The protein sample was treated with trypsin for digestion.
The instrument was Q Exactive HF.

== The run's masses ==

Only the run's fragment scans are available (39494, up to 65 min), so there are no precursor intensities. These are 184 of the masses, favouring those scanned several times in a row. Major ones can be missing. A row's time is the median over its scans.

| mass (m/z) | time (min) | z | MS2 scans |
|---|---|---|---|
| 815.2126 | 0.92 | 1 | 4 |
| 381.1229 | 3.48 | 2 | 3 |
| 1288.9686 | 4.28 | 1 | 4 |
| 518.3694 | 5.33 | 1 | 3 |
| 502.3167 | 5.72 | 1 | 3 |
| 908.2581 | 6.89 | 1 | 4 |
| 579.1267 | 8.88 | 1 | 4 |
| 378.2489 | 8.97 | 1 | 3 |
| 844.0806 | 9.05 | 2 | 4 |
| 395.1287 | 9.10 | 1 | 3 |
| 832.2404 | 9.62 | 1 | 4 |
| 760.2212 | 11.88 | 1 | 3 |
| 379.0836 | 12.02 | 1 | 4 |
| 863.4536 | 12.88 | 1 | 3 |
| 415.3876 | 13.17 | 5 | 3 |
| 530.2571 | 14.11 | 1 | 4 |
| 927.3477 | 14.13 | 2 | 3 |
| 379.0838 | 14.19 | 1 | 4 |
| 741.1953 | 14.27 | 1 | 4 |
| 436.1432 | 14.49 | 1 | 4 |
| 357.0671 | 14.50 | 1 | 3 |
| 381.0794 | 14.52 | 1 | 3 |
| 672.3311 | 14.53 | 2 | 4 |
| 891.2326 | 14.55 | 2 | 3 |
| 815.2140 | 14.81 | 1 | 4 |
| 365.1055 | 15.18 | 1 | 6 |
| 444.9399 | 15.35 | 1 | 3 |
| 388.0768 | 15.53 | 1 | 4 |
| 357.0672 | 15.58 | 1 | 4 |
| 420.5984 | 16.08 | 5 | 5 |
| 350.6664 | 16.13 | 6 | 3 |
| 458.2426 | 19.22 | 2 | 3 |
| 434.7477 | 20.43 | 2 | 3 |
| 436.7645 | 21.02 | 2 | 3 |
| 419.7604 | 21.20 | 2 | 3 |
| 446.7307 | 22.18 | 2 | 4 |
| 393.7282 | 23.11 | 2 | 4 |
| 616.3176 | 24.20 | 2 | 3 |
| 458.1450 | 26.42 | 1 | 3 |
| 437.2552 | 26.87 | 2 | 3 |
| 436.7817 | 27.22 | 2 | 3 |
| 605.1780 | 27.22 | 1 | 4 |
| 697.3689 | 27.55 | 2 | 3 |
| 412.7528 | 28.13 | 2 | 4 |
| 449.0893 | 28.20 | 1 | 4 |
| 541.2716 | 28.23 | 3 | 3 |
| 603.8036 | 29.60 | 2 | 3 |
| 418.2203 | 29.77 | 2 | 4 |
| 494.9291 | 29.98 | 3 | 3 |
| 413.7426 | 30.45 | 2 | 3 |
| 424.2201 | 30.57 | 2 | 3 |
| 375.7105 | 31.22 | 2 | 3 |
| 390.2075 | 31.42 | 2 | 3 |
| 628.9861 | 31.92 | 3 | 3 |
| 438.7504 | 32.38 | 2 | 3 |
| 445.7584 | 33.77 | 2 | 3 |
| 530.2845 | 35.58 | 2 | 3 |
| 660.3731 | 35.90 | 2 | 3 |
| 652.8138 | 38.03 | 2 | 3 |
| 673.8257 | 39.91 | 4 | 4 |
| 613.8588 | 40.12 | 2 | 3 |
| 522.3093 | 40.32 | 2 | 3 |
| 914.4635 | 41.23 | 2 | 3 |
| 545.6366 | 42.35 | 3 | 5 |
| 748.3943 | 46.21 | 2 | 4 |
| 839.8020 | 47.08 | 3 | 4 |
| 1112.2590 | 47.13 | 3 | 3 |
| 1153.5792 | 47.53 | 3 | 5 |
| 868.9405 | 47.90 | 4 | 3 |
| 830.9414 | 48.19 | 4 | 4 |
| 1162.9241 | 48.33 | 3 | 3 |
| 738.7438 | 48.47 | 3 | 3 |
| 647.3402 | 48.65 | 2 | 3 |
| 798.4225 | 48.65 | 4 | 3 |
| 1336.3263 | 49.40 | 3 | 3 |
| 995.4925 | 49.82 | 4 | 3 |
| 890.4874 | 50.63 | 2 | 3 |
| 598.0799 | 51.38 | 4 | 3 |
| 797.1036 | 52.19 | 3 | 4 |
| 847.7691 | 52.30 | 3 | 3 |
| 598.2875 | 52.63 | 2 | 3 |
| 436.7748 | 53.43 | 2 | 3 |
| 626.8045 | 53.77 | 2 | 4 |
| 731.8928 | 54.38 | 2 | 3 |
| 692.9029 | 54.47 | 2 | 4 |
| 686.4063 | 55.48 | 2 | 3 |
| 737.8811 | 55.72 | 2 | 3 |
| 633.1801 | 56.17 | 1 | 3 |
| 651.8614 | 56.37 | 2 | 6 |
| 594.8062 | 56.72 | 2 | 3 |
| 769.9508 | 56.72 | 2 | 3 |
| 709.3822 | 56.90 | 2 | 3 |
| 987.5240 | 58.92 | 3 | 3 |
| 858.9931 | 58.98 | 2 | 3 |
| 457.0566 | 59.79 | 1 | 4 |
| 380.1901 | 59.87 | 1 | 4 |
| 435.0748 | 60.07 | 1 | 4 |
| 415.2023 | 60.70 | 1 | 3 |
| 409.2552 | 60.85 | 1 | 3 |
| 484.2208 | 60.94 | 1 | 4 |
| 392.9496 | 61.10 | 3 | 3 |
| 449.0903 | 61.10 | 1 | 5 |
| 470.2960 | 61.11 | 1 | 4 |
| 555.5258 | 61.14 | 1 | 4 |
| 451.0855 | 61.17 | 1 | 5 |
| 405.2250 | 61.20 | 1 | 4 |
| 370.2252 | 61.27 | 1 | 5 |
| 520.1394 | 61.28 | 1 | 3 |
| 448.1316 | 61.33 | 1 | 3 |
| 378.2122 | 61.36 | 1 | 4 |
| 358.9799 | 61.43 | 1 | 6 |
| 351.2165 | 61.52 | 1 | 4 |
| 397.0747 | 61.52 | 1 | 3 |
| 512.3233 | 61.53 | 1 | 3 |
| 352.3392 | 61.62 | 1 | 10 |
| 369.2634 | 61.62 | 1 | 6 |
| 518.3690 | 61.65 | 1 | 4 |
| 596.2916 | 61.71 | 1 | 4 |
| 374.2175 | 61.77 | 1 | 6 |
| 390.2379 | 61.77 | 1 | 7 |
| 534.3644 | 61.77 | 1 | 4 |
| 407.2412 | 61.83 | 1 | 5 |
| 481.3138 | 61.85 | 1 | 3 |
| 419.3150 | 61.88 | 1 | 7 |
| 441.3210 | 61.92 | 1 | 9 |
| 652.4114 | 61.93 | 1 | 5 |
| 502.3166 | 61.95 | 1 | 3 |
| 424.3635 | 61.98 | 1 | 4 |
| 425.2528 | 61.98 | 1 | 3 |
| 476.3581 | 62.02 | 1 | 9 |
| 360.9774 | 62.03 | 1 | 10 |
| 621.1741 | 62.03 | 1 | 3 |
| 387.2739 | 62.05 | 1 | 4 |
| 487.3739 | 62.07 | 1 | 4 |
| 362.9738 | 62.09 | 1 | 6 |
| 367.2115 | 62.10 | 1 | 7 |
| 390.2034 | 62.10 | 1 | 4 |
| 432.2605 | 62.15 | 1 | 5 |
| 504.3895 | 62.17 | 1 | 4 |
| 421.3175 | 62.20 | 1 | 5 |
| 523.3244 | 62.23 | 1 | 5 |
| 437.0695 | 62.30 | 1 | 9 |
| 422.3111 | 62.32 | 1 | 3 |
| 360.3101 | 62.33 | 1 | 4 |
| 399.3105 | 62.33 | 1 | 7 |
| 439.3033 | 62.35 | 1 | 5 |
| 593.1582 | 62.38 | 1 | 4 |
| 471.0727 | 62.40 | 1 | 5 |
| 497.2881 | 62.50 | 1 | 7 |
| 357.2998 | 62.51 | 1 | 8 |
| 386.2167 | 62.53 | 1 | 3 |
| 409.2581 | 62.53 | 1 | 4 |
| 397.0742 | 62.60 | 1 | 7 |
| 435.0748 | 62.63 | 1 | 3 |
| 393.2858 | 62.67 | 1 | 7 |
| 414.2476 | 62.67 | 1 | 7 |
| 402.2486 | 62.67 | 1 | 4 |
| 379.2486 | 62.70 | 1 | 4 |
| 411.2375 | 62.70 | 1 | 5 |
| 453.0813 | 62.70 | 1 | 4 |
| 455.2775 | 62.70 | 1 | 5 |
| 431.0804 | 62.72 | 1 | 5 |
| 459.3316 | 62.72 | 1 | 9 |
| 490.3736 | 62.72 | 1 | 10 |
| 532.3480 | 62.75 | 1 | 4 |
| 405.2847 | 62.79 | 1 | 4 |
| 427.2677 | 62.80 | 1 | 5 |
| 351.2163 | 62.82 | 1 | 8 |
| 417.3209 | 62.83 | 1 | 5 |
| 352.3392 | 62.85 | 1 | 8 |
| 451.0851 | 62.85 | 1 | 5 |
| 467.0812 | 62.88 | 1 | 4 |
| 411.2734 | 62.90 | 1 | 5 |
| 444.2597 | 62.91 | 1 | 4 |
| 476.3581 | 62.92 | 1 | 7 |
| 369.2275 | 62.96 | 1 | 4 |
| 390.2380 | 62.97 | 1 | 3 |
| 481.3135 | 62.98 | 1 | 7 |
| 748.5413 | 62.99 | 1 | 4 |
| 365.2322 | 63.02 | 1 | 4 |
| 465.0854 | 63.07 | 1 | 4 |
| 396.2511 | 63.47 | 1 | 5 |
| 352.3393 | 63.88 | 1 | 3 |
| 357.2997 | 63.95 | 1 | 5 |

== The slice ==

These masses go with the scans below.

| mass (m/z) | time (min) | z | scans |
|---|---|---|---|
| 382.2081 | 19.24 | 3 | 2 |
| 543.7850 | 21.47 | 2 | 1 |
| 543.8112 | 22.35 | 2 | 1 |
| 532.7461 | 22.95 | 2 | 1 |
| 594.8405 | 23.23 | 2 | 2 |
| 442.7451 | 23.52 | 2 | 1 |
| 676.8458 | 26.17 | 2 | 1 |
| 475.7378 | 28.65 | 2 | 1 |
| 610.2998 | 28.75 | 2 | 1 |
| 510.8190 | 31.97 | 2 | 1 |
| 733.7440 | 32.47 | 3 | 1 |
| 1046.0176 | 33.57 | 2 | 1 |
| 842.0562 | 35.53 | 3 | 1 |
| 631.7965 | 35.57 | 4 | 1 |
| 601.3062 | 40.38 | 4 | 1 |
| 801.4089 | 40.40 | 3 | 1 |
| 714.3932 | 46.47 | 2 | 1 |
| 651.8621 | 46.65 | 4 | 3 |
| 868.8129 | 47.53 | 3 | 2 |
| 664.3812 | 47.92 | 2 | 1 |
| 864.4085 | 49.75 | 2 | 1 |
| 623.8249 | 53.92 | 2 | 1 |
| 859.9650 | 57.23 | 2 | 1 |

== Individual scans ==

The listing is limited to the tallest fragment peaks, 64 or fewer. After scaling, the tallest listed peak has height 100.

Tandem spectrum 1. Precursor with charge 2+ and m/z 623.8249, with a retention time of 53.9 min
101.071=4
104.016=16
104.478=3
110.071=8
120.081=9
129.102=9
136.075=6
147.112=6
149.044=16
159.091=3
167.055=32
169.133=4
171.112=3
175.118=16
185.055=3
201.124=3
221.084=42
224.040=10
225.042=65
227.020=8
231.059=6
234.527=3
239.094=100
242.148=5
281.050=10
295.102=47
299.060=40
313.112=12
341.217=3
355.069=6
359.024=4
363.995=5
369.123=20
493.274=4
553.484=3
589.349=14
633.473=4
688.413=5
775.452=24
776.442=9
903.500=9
Leading candidate: DDLQSVMALVR
Assignment confidence: 90%
Labelled peaks: y1+ = 175.118; y5+ = 589.349; y6+ = 688.413; y7+ = 775.452; y8+ = 903.500; b2+ = 231.059; imm(Q) = 101.071

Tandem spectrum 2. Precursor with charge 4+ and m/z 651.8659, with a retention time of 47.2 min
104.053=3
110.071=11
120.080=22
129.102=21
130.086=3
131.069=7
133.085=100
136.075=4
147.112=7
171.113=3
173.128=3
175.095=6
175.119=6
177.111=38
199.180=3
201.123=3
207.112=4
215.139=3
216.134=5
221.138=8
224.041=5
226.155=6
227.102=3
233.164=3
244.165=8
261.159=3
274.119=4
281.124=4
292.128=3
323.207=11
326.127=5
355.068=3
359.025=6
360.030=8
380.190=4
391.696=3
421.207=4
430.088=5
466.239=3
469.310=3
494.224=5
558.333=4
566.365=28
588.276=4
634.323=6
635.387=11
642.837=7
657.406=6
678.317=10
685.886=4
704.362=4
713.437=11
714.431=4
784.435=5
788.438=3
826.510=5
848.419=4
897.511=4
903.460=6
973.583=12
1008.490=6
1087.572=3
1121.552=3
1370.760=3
Leading candidate: SKPTC[+71.0371]PPPELLGGPSVFIFPPKPK
Assignment confidence: 90%
Labelled peaks: y1+ = 147.112; y2+ = 244.165; y4+ = 469.310; y5+ = 566.365; y6+ = 713.437; y7+ = 826.510; y8+ = 973.583; y13+ = 1370.760; y13++ = 685.886; b2+ = 216.134; b5+ = 588.276; b7++ = 391.696; b9+ = 1008.490; b10+ = 1121.552; y1-H2O+ = 129.102; y1-NH3+ = 130.086; y2-H2O+ = 226.155; y20-NH3++ = 1087.572; internal PPK = 323.207; internal PPPE = 421.207; imm(F) = 120.080

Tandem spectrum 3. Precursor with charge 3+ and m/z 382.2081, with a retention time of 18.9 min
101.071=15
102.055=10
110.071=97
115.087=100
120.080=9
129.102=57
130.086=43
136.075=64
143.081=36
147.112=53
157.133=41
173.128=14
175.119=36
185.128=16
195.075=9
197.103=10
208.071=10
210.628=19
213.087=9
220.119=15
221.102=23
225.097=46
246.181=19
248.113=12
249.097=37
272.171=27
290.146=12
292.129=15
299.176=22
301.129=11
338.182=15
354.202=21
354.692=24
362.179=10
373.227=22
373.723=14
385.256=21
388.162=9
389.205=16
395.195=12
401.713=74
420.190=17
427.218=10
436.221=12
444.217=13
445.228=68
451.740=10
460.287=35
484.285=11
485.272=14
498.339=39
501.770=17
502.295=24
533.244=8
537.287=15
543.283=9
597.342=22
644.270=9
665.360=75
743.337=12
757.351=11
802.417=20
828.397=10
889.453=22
Leading candidate: AALSHYQQVK
Assignment confidence: 99%
Labelled peaks: y1+ = 147.112; y2+ = 246.181; y4+ = 502.295; y5+ = 665.360; y6+ = 802.417; y6++ = 401.713; y7+ = 889.453; y7++ = 445.228; y8++ = 501.770; y9++ = 537.287; b2+ = 143.081; y1-H2O+ = 129.102; y1-NH3+ = 130.086; y4-H2O+ = 484.285; y4-NH3+ = 485.272; y7-H2O++ = 436.221; a2+ = 115.087; internal AL-CO = 157.133; internal AL = 185.128; internal SH-CO = 197.103; internal SH = 225.097; internal YQ = 292.129; internal HY = 301.129; internal LSH = 338.182; internal SHY = 388.162; imm(Q) = 101.071; imm(H) = 110.071; imm(Y) = 136.075

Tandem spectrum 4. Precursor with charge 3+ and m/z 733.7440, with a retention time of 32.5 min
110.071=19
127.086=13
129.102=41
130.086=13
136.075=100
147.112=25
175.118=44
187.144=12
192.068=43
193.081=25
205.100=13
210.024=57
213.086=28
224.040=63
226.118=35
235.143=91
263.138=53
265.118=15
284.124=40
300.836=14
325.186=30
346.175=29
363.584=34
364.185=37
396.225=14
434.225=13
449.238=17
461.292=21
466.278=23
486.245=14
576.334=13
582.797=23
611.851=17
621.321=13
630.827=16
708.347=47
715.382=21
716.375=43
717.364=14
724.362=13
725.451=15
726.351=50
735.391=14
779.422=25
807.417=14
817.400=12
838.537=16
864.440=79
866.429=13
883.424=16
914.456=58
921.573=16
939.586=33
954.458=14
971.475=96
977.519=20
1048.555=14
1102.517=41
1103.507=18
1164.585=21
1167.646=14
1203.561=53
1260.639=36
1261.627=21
Leading candidate: unknown

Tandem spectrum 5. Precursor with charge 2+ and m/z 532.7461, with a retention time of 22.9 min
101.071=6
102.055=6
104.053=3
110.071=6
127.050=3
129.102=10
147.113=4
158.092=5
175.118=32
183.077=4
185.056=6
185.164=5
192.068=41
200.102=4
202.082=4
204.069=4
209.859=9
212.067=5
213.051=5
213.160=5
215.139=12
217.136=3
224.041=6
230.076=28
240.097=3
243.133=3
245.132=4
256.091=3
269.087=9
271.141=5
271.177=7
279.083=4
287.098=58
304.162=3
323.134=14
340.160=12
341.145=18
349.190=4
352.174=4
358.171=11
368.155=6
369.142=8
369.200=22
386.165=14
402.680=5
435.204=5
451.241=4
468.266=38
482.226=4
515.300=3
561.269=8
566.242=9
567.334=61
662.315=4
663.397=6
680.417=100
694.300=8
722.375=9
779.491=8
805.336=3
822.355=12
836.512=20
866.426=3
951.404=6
Leading candidate: LEQQMMER
Assignment confidence: 90%
Labelled peaks: y1+ = 175.118; y2+ = 304.162; y3+ = 435.204; y4+ = 566.242; y5+ = 694.300; y6+ = 822.355; y7+ = 951.404; b2+ = 243.133; y1-NH3+ = 158.092; y6-NH3+ = 805.336; y6-H2O++ = 402.680; b4-NH3+ = 482.226; a2+ = 215.139; imm(Q) = 101.071; imm(E) = 102.055; imm(M) = 104.053
Probable co-eluting peptide: DNGVIVVGHR, 2+, precursor 533.29. Ions: b2+ = 230.076; b3+ = 287.098; y3+ = 369.200; b4+ = 386.165; y4+ = 468.266; y5+ = 567.334; y6+ = 680.417; y7+ = 779.491; y8+ = 836.512

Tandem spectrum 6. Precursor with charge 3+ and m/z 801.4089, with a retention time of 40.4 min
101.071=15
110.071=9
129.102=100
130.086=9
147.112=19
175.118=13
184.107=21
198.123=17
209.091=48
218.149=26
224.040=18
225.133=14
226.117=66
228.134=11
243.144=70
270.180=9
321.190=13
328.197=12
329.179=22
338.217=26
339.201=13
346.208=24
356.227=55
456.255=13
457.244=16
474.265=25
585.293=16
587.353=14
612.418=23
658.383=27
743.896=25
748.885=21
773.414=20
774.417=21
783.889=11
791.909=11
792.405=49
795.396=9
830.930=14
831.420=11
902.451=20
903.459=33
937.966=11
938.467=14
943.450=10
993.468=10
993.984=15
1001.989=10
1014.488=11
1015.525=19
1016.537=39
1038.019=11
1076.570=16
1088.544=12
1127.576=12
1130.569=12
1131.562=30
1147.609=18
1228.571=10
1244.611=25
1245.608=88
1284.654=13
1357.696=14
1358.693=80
Leading candidate: AGVTAQDVAAAYHAAYDDKPLVR
Assignment confidence: 90%
Labelled peaks: y1+ = 175.118; y5+ = 612.418; y9+ = 1076.570; y10+ = 1147.609; y11+ = 1284.654; y14++ = 795.396; y15++ = 830.930; y17++ = 937.966; y18++ = 1001.989; b3+ = 228.134; b4+ = 329.179; y10-NH3+ = 1130.569; y18-NH3++ = 993.468; b11-NH3+ = 938.467; a2+ = 101.071; imm(H) = 110.071

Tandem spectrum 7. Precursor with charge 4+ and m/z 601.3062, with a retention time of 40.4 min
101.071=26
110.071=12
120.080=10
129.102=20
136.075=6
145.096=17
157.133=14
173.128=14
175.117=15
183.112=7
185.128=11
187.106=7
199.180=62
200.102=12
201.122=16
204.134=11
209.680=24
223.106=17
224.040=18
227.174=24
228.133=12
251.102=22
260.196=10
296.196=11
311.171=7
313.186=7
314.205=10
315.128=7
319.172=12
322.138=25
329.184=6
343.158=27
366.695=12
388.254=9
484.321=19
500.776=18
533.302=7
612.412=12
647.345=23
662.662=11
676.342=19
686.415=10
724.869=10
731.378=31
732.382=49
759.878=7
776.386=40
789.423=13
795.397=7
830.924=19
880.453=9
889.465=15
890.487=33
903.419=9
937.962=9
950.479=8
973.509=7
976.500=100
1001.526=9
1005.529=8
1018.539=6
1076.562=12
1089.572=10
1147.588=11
The same neutral mass as scan 6, in a different charge state and at about the same time. Recurring here: that scan's b4+, y1+, y5+, y9+, y10+, y14++, y15++ and y17++.
Leading candidate: AGVTAQDVAAAYHAAYDDKPLVR
Assignment confidence: 99%
Labelled peaks: y1+ = 175.117; y4+ = 484.321; y5+ = 612.412; y8+ = 1005.529; y9+ = 1076.562; y10+ = 1147.588; y13++ = 759.878; y14++ = 795.397; y15++ = 830.924; y16++ = 880.453; y17++ = 937.962; b3+ = 228.133; b4+ = 329.184; b4-H2O+ = 311.171; a2+ = 101.071; imm(H) = 110.071; imm(Y) = 136.075

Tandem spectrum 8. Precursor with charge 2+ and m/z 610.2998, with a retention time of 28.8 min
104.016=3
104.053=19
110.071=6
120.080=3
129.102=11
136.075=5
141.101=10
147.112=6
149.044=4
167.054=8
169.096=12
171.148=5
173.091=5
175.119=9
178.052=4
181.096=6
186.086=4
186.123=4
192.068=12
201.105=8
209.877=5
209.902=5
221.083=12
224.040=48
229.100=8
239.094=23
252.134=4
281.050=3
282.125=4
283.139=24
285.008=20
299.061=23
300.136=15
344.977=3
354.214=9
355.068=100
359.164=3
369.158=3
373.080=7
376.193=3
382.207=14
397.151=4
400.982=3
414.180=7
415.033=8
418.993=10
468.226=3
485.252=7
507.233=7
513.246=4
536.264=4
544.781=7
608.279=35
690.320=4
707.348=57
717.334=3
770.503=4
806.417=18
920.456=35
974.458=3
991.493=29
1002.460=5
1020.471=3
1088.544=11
Leading candidate: MPANVVTMNSR
Assignment confidence: 99%
Labelled peaks: y1+ = 175.119; y3+ = 376.193; y4+ = 507.233; y5+ = 608.279; y6+ = 707.348; y7+ = 806.417; y8+ = 920.456; y9+ = 991.493; y10+ = 1088.544; y10++ = 544.781; b2+ = 229.100; b3+ = 300.136; b4+ = 414.180; b5+ = 513.246; y3-NH3+ = 359.164; y6-NH3+ = 690.320; y9-NH3+ = 974.458; y10-NH3++ = 536.264; b3-H2O+ = 282.125; b4-NH3+ = 397.151; a2+ = 201.105; a5+ = 485.252; internal PAN = 283.139; internal PANV = 382.207; imm(M) = 104.053

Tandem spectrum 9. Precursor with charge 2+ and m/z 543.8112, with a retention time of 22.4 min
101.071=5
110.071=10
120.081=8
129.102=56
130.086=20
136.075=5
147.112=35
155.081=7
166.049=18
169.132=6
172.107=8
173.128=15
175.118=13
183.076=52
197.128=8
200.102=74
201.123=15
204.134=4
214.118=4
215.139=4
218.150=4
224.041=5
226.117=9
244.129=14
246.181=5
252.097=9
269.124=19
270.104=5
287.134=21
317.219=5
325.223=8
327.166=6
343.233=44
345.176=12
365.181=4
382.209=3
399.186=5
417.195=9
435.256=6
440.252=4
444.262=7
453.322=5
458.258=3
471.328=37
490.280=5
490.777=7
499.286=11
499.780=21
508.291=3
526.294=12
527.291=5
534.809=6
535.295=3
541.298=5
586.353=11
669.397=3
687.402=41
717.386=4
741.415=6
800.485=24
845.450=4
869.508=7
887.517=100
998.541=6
Leading candidate: unassigned

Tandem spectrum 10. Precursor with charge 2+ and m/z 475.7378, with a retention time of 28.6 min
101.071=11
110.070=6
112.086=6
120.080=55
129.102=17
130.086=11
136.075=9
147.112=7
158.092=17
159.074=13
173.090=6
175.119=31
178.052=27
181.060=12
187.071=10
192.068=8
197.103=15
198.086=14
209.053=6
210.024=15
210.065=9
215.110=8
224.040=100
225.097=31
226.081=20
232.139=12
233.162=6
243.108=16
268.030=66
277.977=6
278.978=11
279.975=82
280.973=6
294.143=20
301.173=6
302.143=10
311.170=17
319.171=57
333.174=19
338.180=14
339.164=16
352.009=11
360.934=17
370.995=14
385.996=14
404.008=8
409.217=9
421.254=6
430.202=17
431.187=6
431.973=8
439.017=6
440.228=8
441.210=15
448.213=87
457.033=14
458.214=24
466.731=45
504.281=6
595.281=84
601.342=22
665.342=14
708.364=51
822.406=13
Leading candidate: QNLFESGR
Assignment confidence: 99%
Labelled peaks: y1+ = 175.119; y2+ = 232.139; y3+ = 319.171; y4+ = 448.213; y5+ = 595.281; y6+ = 708.364; y7+ = 822.406; b2+ = 243.108; y1-NH3+ = 158.092; y3-NH3+ = 302.143; y4-H2O+ = 430.202; y4-NH3+ = 431.187; b2-H2O+ = 225.097; b2-NH3+ = 226.081; b3-H2O+ = 338.180; b3-NH3+ = 339.164; a1+ = 101.071; a2+ = 215.110; parent-H2O++ = 466.731; imm(R-NH3) = 112.086; imm(F) = 120.080

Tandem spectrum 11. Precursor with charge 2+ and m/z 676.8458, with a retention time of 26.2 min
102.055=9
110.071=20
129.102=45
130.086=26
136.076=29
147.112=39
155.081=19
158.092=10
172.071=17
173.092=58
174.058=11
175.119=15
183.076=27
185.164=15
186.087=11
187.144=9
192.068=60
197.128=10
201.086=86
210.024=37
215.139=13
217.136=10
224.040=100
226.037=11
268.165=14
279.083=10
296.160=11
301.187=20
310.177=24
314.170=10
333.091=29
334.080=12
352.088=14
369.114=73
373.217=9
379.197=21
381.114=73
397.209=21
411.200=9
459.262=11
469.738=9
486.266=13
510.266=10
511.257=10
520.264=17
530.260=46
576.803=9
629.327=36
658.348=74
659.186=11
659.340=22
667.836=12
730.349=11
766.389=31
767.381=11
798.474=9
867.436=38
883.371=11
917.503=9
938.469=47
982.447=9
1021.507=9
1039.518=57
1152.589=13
Leading candidate: EALTATHVGYYK
Assignment confidence: 99%
Labelled peaks: y1+ = 147.112; y2+ = 310.177; y4+ = 530.260; y5+ = 629.327; y6+ = 766.389; y7+ = 867.436; y8+ = 938.469; y8++ = 469.738; y9+ = 1039.518; y9++ = 520.264; y10++ = 576.803; b2+ = 201.086; b3+ = 314.170; y1-H2O+ = 129.102; y1-NH3+ = 130.086; y9-H2O+ = 1021.507; y9-H2O++ = 511.257; b2-H2O+ = 183.076; b3-H2O+ = 296.160; b4-H2O+ = 397.209; a1+ = 102.055; a2+ = 173.092; parent-H2O++ = 667.836; internal LT-CO = 187.144; internal LT-H2O = 197.128; internal LT = 215.139; internal TATH = 411.200; imm(H) = 110.071; imm(Y) = 136.076

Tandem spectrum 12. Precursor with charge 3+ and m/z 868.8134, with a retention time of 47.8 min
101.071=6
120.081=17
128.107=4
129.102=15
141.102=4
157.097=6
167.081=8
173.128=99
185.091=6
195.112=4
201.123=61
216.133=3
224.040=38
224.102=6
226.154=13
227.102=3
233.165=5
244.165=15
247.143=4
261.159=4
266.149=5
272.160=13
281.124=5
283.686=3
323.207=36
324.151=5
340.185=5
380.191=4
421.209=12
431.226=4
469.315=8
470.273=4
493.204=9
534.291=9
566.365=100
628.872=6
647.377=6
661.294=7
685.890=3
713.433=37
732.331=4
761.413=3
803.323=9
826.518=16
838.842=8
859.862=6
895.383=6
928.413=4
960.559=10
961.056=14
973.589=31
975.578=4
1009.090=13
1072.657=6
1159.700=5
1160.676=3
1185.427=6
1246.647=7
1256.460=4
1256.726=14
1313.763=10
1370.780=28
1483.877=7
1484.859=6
The same neutral mass as scan 2, in a different charge state. Recurring here: that scan's y2+, y4+, y5+, y6+, y7+, y8+, y13+ and y13++.
Leading candidate: SKPTC[+71.0371]PPPELLGGPSVFIFPPKPK
Assignment confidence: 90%
Labelled peaks: y2+ = 244.165; y4+ = 469.315; y5+ = 566.365; y5++ = 283.686; y6+ = 713.433; y7+ = 826.518; y8+ = 973.589; y9+ = 1072.657; y10+ = 1159.700; y11+ = 1256.726; y11++ = 628.872; y12+ = 1313.763; y13+ = 1370.780; y13++ = 685.890; y14+ = 1483.877; y18++ = 960.559; y19++ = 1009.090; b2+ = 216.133; b3++ = 157.097; y1-H2O+ = 129.102; y2-H2O+ = 226.154; b8-H2O++ = 431.226; internal PS-H2O = 167.081; internal PS = 185.091; internal PP = 195.112; internal PE = 227.102; internal FI-CO = 233.165; internal VF = 247.143; internal FI = 261.159; internal PPK = 323.207; internal PEL = 340.185; internal PPPE = 421.209; internal FPPK = 470.273; internal PPPEL = 534.291; internal PPPELL = 647.377; imm(F) = 120.081; y18++ iso1 = 961.056

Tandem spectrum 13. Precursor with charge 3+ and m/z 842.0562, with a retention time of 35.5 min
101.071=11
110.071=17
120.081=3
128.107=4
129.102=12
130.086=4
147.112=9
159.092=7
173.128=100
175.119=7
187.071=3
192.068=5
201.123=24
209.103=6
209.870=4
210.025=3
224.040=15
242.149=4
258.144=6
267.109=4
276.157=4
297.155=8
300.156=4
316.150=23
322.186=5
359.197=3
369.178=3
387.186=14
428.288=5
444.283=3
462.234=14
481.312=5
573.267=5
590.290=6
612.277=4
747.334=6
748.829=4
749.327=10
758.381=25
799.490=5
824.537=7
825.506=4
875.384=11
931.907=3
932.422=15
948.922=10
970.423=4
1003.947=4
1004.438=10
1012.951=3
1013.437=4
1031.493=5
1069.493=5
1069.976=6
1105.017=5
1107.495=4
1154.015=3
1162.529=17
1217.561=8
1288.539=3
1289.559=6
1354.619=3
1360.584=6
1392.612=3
Leading candidate: TVDALQFHEEHGEVC[+71.0371]PAQWEK
Assignment confidence: 90%
Labelled peaks: y1+ = 147.112; y2+ = 276.157; y3+ = 462.234; y4+ = 590.290; y6+ = 758.381; y7+ = 932.422; y8+ = 1031.493; y10+ = 1217.561; y11+ = 1354.619; y14++ = 875.384; y15++ = 948.922; y16++ = 1012.951; y17++ = 1069.493; y18++ = 1105.017; y19++ = 1162.529; b2+ = 201.123; b3+ = 316.150; b4+ = 387.186; b13++ = 747.334; y1-H2O+ = 129.102; y1-NH3+ = 130.086; y2-H2O+ = 258.144; y4-NH3+ = 573.267; y16-H2O++ = 1003.947; y16-NH3++ = 1004.438; y19-NH3++ = 1154.015; b4-H2O+ = 369.178; a2+ = 173.128; internal DA = 187.071; internal LQ = 242.149; internal HE = 267.109; internal PAQ = 297.155; internal DAL = 300.156; internal PAQWE = 612.277; imm(Q) = 101.071; imm(H) = 110.071; imm(F) = 120.081; imm(W) = 159.092

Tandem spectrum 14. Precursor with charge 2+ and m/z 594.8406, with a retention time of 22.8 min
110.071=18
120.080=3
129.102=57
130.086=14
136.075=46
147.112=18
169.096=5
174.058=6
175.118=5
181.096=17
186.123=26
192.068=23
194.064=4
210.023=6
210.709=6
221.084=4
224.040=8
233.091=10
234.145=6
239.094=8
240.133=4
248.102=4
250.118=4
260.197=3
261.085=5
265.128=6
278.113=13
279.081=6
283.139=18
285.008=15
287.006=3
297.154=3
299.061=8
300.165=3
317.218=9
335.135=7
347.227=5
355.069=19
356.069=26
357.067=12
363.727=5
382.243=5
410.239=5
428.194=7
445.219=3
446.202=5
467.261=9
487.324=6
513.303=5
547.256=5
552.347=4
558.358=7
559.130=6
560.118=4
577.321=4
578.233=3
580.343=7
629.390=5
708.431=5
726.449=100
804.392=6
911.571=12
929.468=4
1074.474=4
Leading candidate: YNGKPAAGLGIK
Assignment confidence: 65%
Not ruled out: YNGKPAAGIGIK (30%)
I/L variants: identical fragment masses.
Labelled peaks (top candidate): y1+ = 147.112; y2+ = 260.197; y3+ = 317.218; y5+ = 487.324; y6+ = 558.358; y7+ = 629.390; y8+ = 726.449; y8++ = 363.727; y10+ = 911.571; y11++ = 513.303; b2+ = 278.113; b3+ = 335.135; b10+ = 929.468; y1-H2O+ = 129.102; y1-NH3+ = 130.086; b2-NH3+ = 261.085; b4-H2O+ = 445.219; b4-NH3+ = 446.202; a2+ = 250.118; internal PAA = 240.133; internal PAAG = 297.154; internal NGK = 300.165; internal PAAGL = 410.239; internal PAAGLG = 467.261; imm(Y) = 136.075

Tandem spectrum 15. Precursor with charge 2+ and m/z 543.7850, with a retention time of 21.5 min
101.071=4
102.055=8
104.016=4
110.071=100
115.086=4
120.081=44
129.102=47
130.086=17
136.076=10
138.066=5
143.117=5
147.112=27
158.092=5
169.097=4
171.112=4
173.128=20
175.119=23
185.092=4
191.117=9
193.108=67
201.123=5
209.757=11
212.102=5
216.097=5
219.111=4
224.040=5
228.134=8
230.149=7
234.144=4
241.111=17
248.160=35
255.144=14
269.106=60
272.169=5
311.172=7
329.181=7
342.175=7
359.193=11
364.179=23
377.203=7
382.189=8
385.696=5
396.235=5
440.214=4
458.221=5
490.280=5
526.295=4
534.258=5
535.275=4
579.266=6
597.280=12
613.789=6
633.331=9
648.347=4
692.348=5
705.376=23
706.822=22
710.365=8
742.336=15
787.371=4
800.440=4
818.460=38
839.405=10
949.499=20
Leading candidate: HMIGGTLETK
Assignment confidence: 99%
Labelled peaks: y1+ = 147.112; y2+ = 248.160; y3+ = 377.203; y4+ = 490.280; y7+ = 705.376; y8+ = 818.460; y9+ = 949.499; b2+ = 269.106; b3+ = 382.189; b6+ = 597.280; b7+ = 710.365; b8+ = 839.405; y1-H2O+ = 129.102; y1-NH3+ = 130.086; y2-H2O+ = 230.149; y3-H2O+ = 359.193; b3-H2O+ = 364.179; b6-H2O+ = 579.266; b7-H2O+ = 692.348; a2+ = 241.111; internal IG-CO = 143.117; internal IG = 171.112; internal GGT = 216.097; internal IGG = 228.134; internal IGGT = 329.181; imm(E) = 102.055; imm(H) = 110.071

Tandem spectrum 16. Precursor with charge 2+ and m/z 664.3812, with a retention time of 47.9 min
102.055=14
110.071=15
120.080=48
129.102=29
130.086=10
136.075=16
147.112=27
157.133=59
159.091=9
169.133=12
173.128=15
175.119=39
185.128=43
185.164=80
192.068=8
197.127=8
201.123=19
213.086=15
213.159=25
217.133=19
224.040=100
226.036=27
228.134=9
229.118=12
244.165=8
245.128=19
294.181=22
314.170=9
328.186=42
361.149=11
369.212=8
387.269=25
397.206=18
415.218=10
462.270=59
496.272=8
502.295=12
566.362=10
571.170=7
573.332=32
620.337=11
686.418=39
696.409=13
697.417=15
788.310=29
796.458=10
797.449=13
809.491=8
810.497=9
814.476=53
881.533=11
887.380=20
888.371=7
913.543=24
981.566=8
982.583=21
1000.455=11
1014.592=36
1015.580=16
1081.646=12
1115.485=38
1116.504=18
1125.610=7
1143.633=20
Leading candidate: ALETVQLADLVR
Assignment confidence: 99%
Labelled peaks: y1+ = 175.119; y3+ = 387.269; y4+ = 502.295; y5+ = 573.332; y6+ = 686.418; y7+ = 814.476; y8+ = 913.543; y9+ = 1014.592; y10+ = 1143.633; b2+ = 185.128; b3+ = 314.170; b4+ = 415.218; y7-H2O+ = 796.458; y7-NH3+ = 797.449; b4-H2O+ = 397.206; b5-H2O+ = 496.272; a2+ = 157.133; internal DLV = 328.186; imm(E) = 102.055

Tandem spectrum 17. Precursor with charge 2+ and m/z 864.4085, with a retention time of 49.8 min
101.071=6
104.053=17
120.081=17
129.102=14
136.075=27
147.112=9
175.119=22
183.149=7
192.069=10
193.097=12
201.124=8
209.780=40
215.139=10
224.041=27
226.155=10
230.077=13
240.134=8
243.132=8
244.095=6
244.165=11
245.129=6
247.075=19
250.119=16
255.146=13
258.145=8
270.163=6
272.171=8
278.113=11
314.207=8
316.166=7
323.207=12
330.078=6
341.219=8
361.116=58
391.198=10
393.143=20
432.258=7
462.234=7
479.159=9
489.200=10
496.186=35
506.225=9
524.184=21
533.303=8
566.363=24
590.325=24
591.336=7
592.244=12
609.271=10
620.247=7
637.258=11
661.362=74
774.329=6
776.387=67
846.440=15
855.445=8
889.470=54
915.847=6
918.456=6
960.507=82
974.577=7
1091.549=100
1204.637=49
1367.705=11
Leading candidate: MDNYLMALDAGTGSIR
Assignment confidence: 99%
Labelled peaks: y1+ = 175.119; y4+ = 432.258; y5+ = 533.303; y6+ = 590.325; y7+ = 661.362; y8+ = 776.387; y9+ = 889.470; y10+ = 960.507; y11+ = 1091.549; y12+ = 1204.637; y13+ = 1367.705; b2+ = 247.075; b3+ = 361.116; b4+ = 524.184; b5+ = 637.258; b5-NH3+ = 620.247; a4+ = 496.186; a5+ = 609.271; internal SI = 201.124; internal DN = 230.077; internal GSI-H2O = 240.134; internal DAG = 244.095; internal LM = 245.129; internal NY-CO = 250.119; internal GSI = 258.145; internal NY = 278.113; internal LMA = 316.166; internal NYL = 391.198; internal DNYL = 506.225; imm(M) = 104.053; imm(Y) = 136.075

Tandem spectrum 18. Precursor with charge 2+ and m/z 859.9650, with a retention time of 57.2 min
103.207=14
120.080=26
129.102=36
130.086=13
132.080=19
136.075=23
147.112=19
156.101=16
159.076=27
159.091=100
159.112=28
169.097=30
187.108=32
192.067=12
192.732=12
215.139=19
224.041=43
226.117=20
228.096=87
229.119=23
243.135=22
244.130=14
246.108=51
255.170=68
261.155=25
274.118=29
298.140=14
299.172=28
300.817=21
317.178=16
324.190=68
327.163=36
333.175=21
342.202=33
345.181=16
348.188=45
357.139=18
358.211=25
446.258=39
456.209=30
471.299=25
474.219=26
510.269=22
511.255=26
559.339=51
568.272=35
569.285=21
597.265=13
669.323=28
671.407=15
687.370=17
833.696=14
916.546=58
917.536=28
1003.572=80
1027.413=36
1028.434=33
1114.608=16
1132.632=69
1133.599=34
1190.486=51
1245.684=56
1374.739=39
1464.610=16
Leading candidate: TGSVELESPFILLADK
Assignment confidence: 99%
Labelled peaks: y1+ = 147.112; y3+ = 333.175; y4+ = 446.258; y5+ = 559.339; y8+ = 916.546; y9+ = 1003.572; y10+ = 1132.632; y11+ = 1245.684; y12+ = 1374.739; b2+ = 159.076; b3+ = 246.108; b4+ = 345.181; b5+ = 474.219; y1-H2O+ = 129.102; y1-NH3+ = 130.086; y2-H2O+ = 244.130; y10-H2O+ = 1114.608; b3-H2O+ = 228.096; b4-H2O+ = 327.163; b5-H2O+ = 456.209; b6-H2O+ = 569.285; a4+ = 317.178; internal VEL-H2O = 324.190; internal VEL = 342.202; internal PFI = 358.211; imm(F) = 120.080

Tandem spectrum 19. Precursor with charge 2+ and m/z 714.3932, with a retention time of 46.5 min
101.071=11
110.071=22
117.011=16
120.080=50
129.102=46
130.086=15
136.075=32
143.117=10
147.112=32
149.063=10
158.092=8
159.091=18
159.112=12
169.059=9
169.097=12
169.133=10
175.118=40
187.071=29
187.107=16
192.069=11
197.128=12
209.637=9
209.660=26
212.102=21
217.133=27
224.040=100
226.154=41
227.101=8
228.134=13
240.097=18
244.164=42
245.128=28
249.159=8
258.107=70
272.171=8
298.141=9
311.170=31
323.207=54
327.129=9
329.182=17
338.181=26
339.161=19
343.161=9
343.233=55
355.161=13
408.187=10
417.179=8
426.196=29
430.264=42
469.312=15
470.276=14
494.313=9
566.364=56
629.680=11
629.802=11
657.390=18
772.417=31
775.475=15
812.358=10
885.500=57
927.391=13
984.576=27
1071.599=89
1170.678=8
Leading candidate: EGAVSVLDNLSPVK
Assignment confidence: 99%
Labelled peaks: y1+ = 147.112; y3+ = 343.233; y4+ = 430.264; y6+ = 657.390; y7+ = 772.417; y8+ = 885.500; y9+ = 984.576; y10+ = 1071.599; y11+ = 1170.678; b2+ = 187.071; b3+ = 258.107; y1-H2O+ = 129.102; y1-NH3+ = 130.086; b2-H2O+ = 169.059; b3-H2O+ = 240.097; b4-H2O+ = 339.161; b5-H2O+ = 426.196; internal GAV = 228.134; internal LDN = 343.161

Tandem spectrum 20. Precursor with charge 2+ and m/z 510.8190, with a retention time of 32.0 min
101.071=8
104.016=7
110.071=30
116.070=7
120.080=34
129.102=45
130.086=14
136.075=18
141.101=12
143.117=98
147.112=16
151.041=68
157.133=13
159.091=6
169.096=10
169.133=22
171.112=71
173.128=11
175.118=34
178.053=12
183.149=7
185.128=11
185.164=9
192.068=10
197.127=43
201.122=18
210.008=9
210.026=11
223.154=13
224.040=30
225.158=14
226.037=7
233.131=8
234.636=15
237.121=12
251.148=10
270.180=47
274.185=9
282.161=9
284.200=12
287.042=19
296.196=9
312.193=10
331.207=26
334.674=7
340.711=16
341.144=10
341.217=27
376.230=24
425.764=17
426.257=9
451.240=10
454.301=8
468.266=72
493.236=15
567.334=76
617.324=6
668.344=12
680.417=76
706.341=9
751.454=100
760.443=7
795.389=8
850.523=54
Leading candidate: GIVALVHGVR
Assignment confidence: 99%
Labelled peaks: y1+ = 175.118; y2+ = 274.185; y3+ = 331.207; y4+ = 468.266; y5+ = 567.334; y6+ = 680.417; y6++ = 340.711; y7+ = 751.454; y7++ = 376.230; y8+ = 850.523; y8++ = 425.764; b2+ = 171.112; b3+ = 270.180; b4+ = 341.217; b5+ = 454.301; y4-NH3+ = 451.240; a2+ = 143.117; internal AL-CO = 157.133; internal AL = 185.128; imm(H) = 110.071

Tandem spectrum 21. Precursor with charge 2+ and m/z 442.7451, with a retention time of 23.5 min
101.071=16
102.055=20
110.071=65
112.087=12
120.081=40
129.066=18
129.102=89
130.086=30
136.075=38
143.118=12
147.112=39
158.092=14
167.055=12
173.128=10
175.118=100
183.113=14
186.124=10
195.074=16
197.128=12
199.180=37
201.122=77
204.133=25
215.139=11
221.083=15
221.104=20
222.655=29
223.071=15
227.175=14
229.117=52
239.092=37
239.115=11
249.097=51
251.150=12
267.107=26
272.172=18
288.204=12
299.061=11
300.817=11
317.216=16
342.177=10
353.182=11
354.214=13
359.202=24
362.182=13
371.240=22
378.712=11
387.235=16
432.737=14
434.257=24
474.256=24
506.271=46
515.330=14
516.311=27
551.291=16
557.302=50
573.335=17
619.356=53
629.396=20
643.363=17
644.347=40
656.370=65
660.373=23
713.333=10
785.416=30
Leading candidate: VEVDAPVR
Assignment confidence: 85%
Labelled peaks: y1+ = 175.118; y3+ = 371.240; y5+ = 557.302; y6+ = 656.370; y7+ = 785.416; b2+ = 229.117; y1-NH3+ = 158.092; y3-NH3+ = 354.214; a2+ = 201.122; imm(E) = 102.055; imm(R-NH3) = 112.087

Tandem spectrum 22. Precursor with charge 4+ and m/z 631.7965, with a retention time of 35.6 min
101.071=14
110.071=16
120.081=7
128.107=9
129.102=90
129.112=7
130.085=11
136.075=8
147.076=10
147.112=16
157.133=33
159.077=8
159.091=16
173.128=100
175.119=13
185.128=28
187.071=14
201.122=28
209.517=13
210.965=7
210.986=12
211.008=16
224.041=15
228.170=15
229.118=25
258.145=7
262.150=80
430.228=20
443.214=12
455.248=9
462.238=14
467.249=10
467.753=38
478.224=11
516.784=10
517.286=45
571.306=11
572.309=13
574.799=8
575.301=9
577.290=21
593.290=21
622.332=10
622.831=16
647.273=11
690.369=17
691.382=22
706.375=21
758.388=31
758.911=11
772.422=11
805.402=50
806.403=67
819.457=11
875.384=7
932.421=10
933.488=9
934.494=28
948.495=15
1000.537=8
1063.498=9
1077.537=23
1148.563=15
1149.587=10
The same neutral mass as scan 13, in a different charge state and at about the same time. Recurring here: scan 13's b2+, y1+, y3+, y6+, y7+ and y14++.
Leading candidate: TVDALQFHEEHGEVC[+71.0371]PAQWEK
Assignment confidence: 90%
Labelled peaks: y1+ = 147.112; y3+ = 462.238; y6+ = 758.388; y7+ = 932.421; y14++ = 875.384; b2+ = 201.122; y1-H2O+ = 129.102; y1-NH3+ = 130.085; y2-H2O+ = 258.145; a2+ = 173.128; imm(Q) = 101.071; imm(H) = 110.071; imm(F) = 120.081; imm(W) = 159.091
Probable co-eluting peptide: LAEEIIYGPEK, 2+, precursor 631.34. Ions: b2+ = 185.128; y4+ = 430.228; b4+ = 443.214; y5+ = 593.290; y6+ = 706.375; y7+ = 819.457; y8+ = 948.495; y9+ = 1077.537

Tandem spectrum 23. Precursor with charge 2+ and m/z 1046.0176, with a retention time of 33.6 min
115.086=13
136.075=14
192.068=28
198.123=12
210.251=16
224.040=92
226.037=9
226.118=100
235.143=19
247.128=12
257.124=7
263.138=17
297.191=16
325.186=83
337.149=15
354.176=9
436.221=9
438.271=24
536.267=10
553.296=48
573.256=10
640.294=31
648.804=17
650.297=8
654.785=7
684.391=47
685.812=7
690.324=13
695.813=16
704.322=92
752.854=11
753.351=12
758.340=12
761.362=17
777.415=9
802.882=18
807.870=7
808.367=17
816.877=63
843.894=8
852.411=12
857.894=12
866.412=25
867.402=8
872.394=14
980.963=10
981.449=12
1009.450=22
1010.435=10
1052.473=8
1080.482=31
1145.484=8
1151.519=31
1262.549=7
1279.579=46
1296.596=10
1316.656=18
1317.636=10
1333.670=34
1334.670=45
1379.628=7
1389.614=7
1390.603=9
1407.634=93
Leading candidate: VYAGTEHNHAAQQPQVLDI
Assignment confidence: 99%
Labelled peaks: y2+ = 247.128; y6+ = 684.391; y12+ = 1333.670; b2+ = 263.138; b7+ = 758.340; b8+ = 872.394; b9+ = 1009.450; b10+ = 1080.482; b11+ = 1151.519; b12+ = 1279.579; b12++ = 640.294; b13+ = 1407.634; b13++ = 704.322; b14++ = 752.854; b15++ = 816.877; b16++ = 866.412; y12-NH3+ = 1316.656; b12-NH3+ = 1262.549; b13-H2O+ = 1389.614; b13-NH3+ = 1390.603; b13-NH3++ = 695.813; b15-H2O++ = 807.870; b15-NH3++ = 808.367; b16-NH3++ = 857.894; a2+ = 235.143; a9+ = 981.449; internal QP-CO = 198.123; internal QP = 226.118; internal QQ = 257.124; internal PQV = 325.186; internal QQP = 354.176; internal PQVL = 438.271; internal PQVLD = 553.296; imm(Y) = 136.075; b14++ iso1 = 753.351; y12+ iso1 = 1334.670

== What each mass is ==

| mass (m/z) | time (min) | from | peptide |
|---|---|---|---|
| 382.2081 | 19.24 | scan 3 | AALSHYQQVK |
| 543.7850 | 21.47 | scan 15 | HMIGGTLETK |
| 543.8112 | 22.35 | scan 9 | no label |
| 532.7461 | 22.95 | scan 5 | LEQQMMER |
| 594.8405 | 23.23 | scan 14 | YNGKPAAGLGIK (I or L uncertain) |
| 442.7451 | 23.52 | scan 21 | VEVDAPVR |
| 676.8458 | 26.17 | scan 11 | EALTATHVGYYK |
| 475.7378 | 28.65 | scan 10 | QNLFESGR |
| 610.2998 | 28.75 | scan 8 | MPANVVTMNSR |
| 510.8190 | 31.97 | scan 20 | GIVALVHGVR |
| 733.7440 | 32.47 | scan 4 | no label |
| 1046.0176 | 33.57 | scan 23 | VYAGTEHNHAAQQPQVLDI |
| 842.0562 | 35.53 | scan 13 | TVDALQFHEEHGEVC[+71.0371]PAQWEK |
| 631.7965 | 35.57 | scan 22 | TVDALQFHEEHGEVC[+71.0371]PAQWEK |
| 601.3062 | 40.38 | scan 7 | AGVTAQDVAAAYHAAYDDKPLVR |
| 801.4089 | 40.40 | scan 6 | AGVTAQDVAAAYHAAYDDKPLVR |
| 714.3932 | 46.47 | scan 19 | EGAVSVLDNLSPVK |
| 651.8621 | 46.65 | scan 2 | SKPTC[+71.0371]PPPELLGGPSVFIFPPKPK |
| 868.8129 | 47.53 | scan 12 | SKPTC[+71.0371]PPPELLGGPSVFIFPPKPK |
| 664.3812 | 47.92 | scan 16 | ALETVQLADLVR |
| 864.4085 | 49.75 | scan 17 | MDNYLMALDAGTGSIR |
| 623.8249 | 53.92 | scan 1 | DDLQSVMALVR |
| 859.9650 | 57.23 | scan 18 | TGSVELESPFILLADK |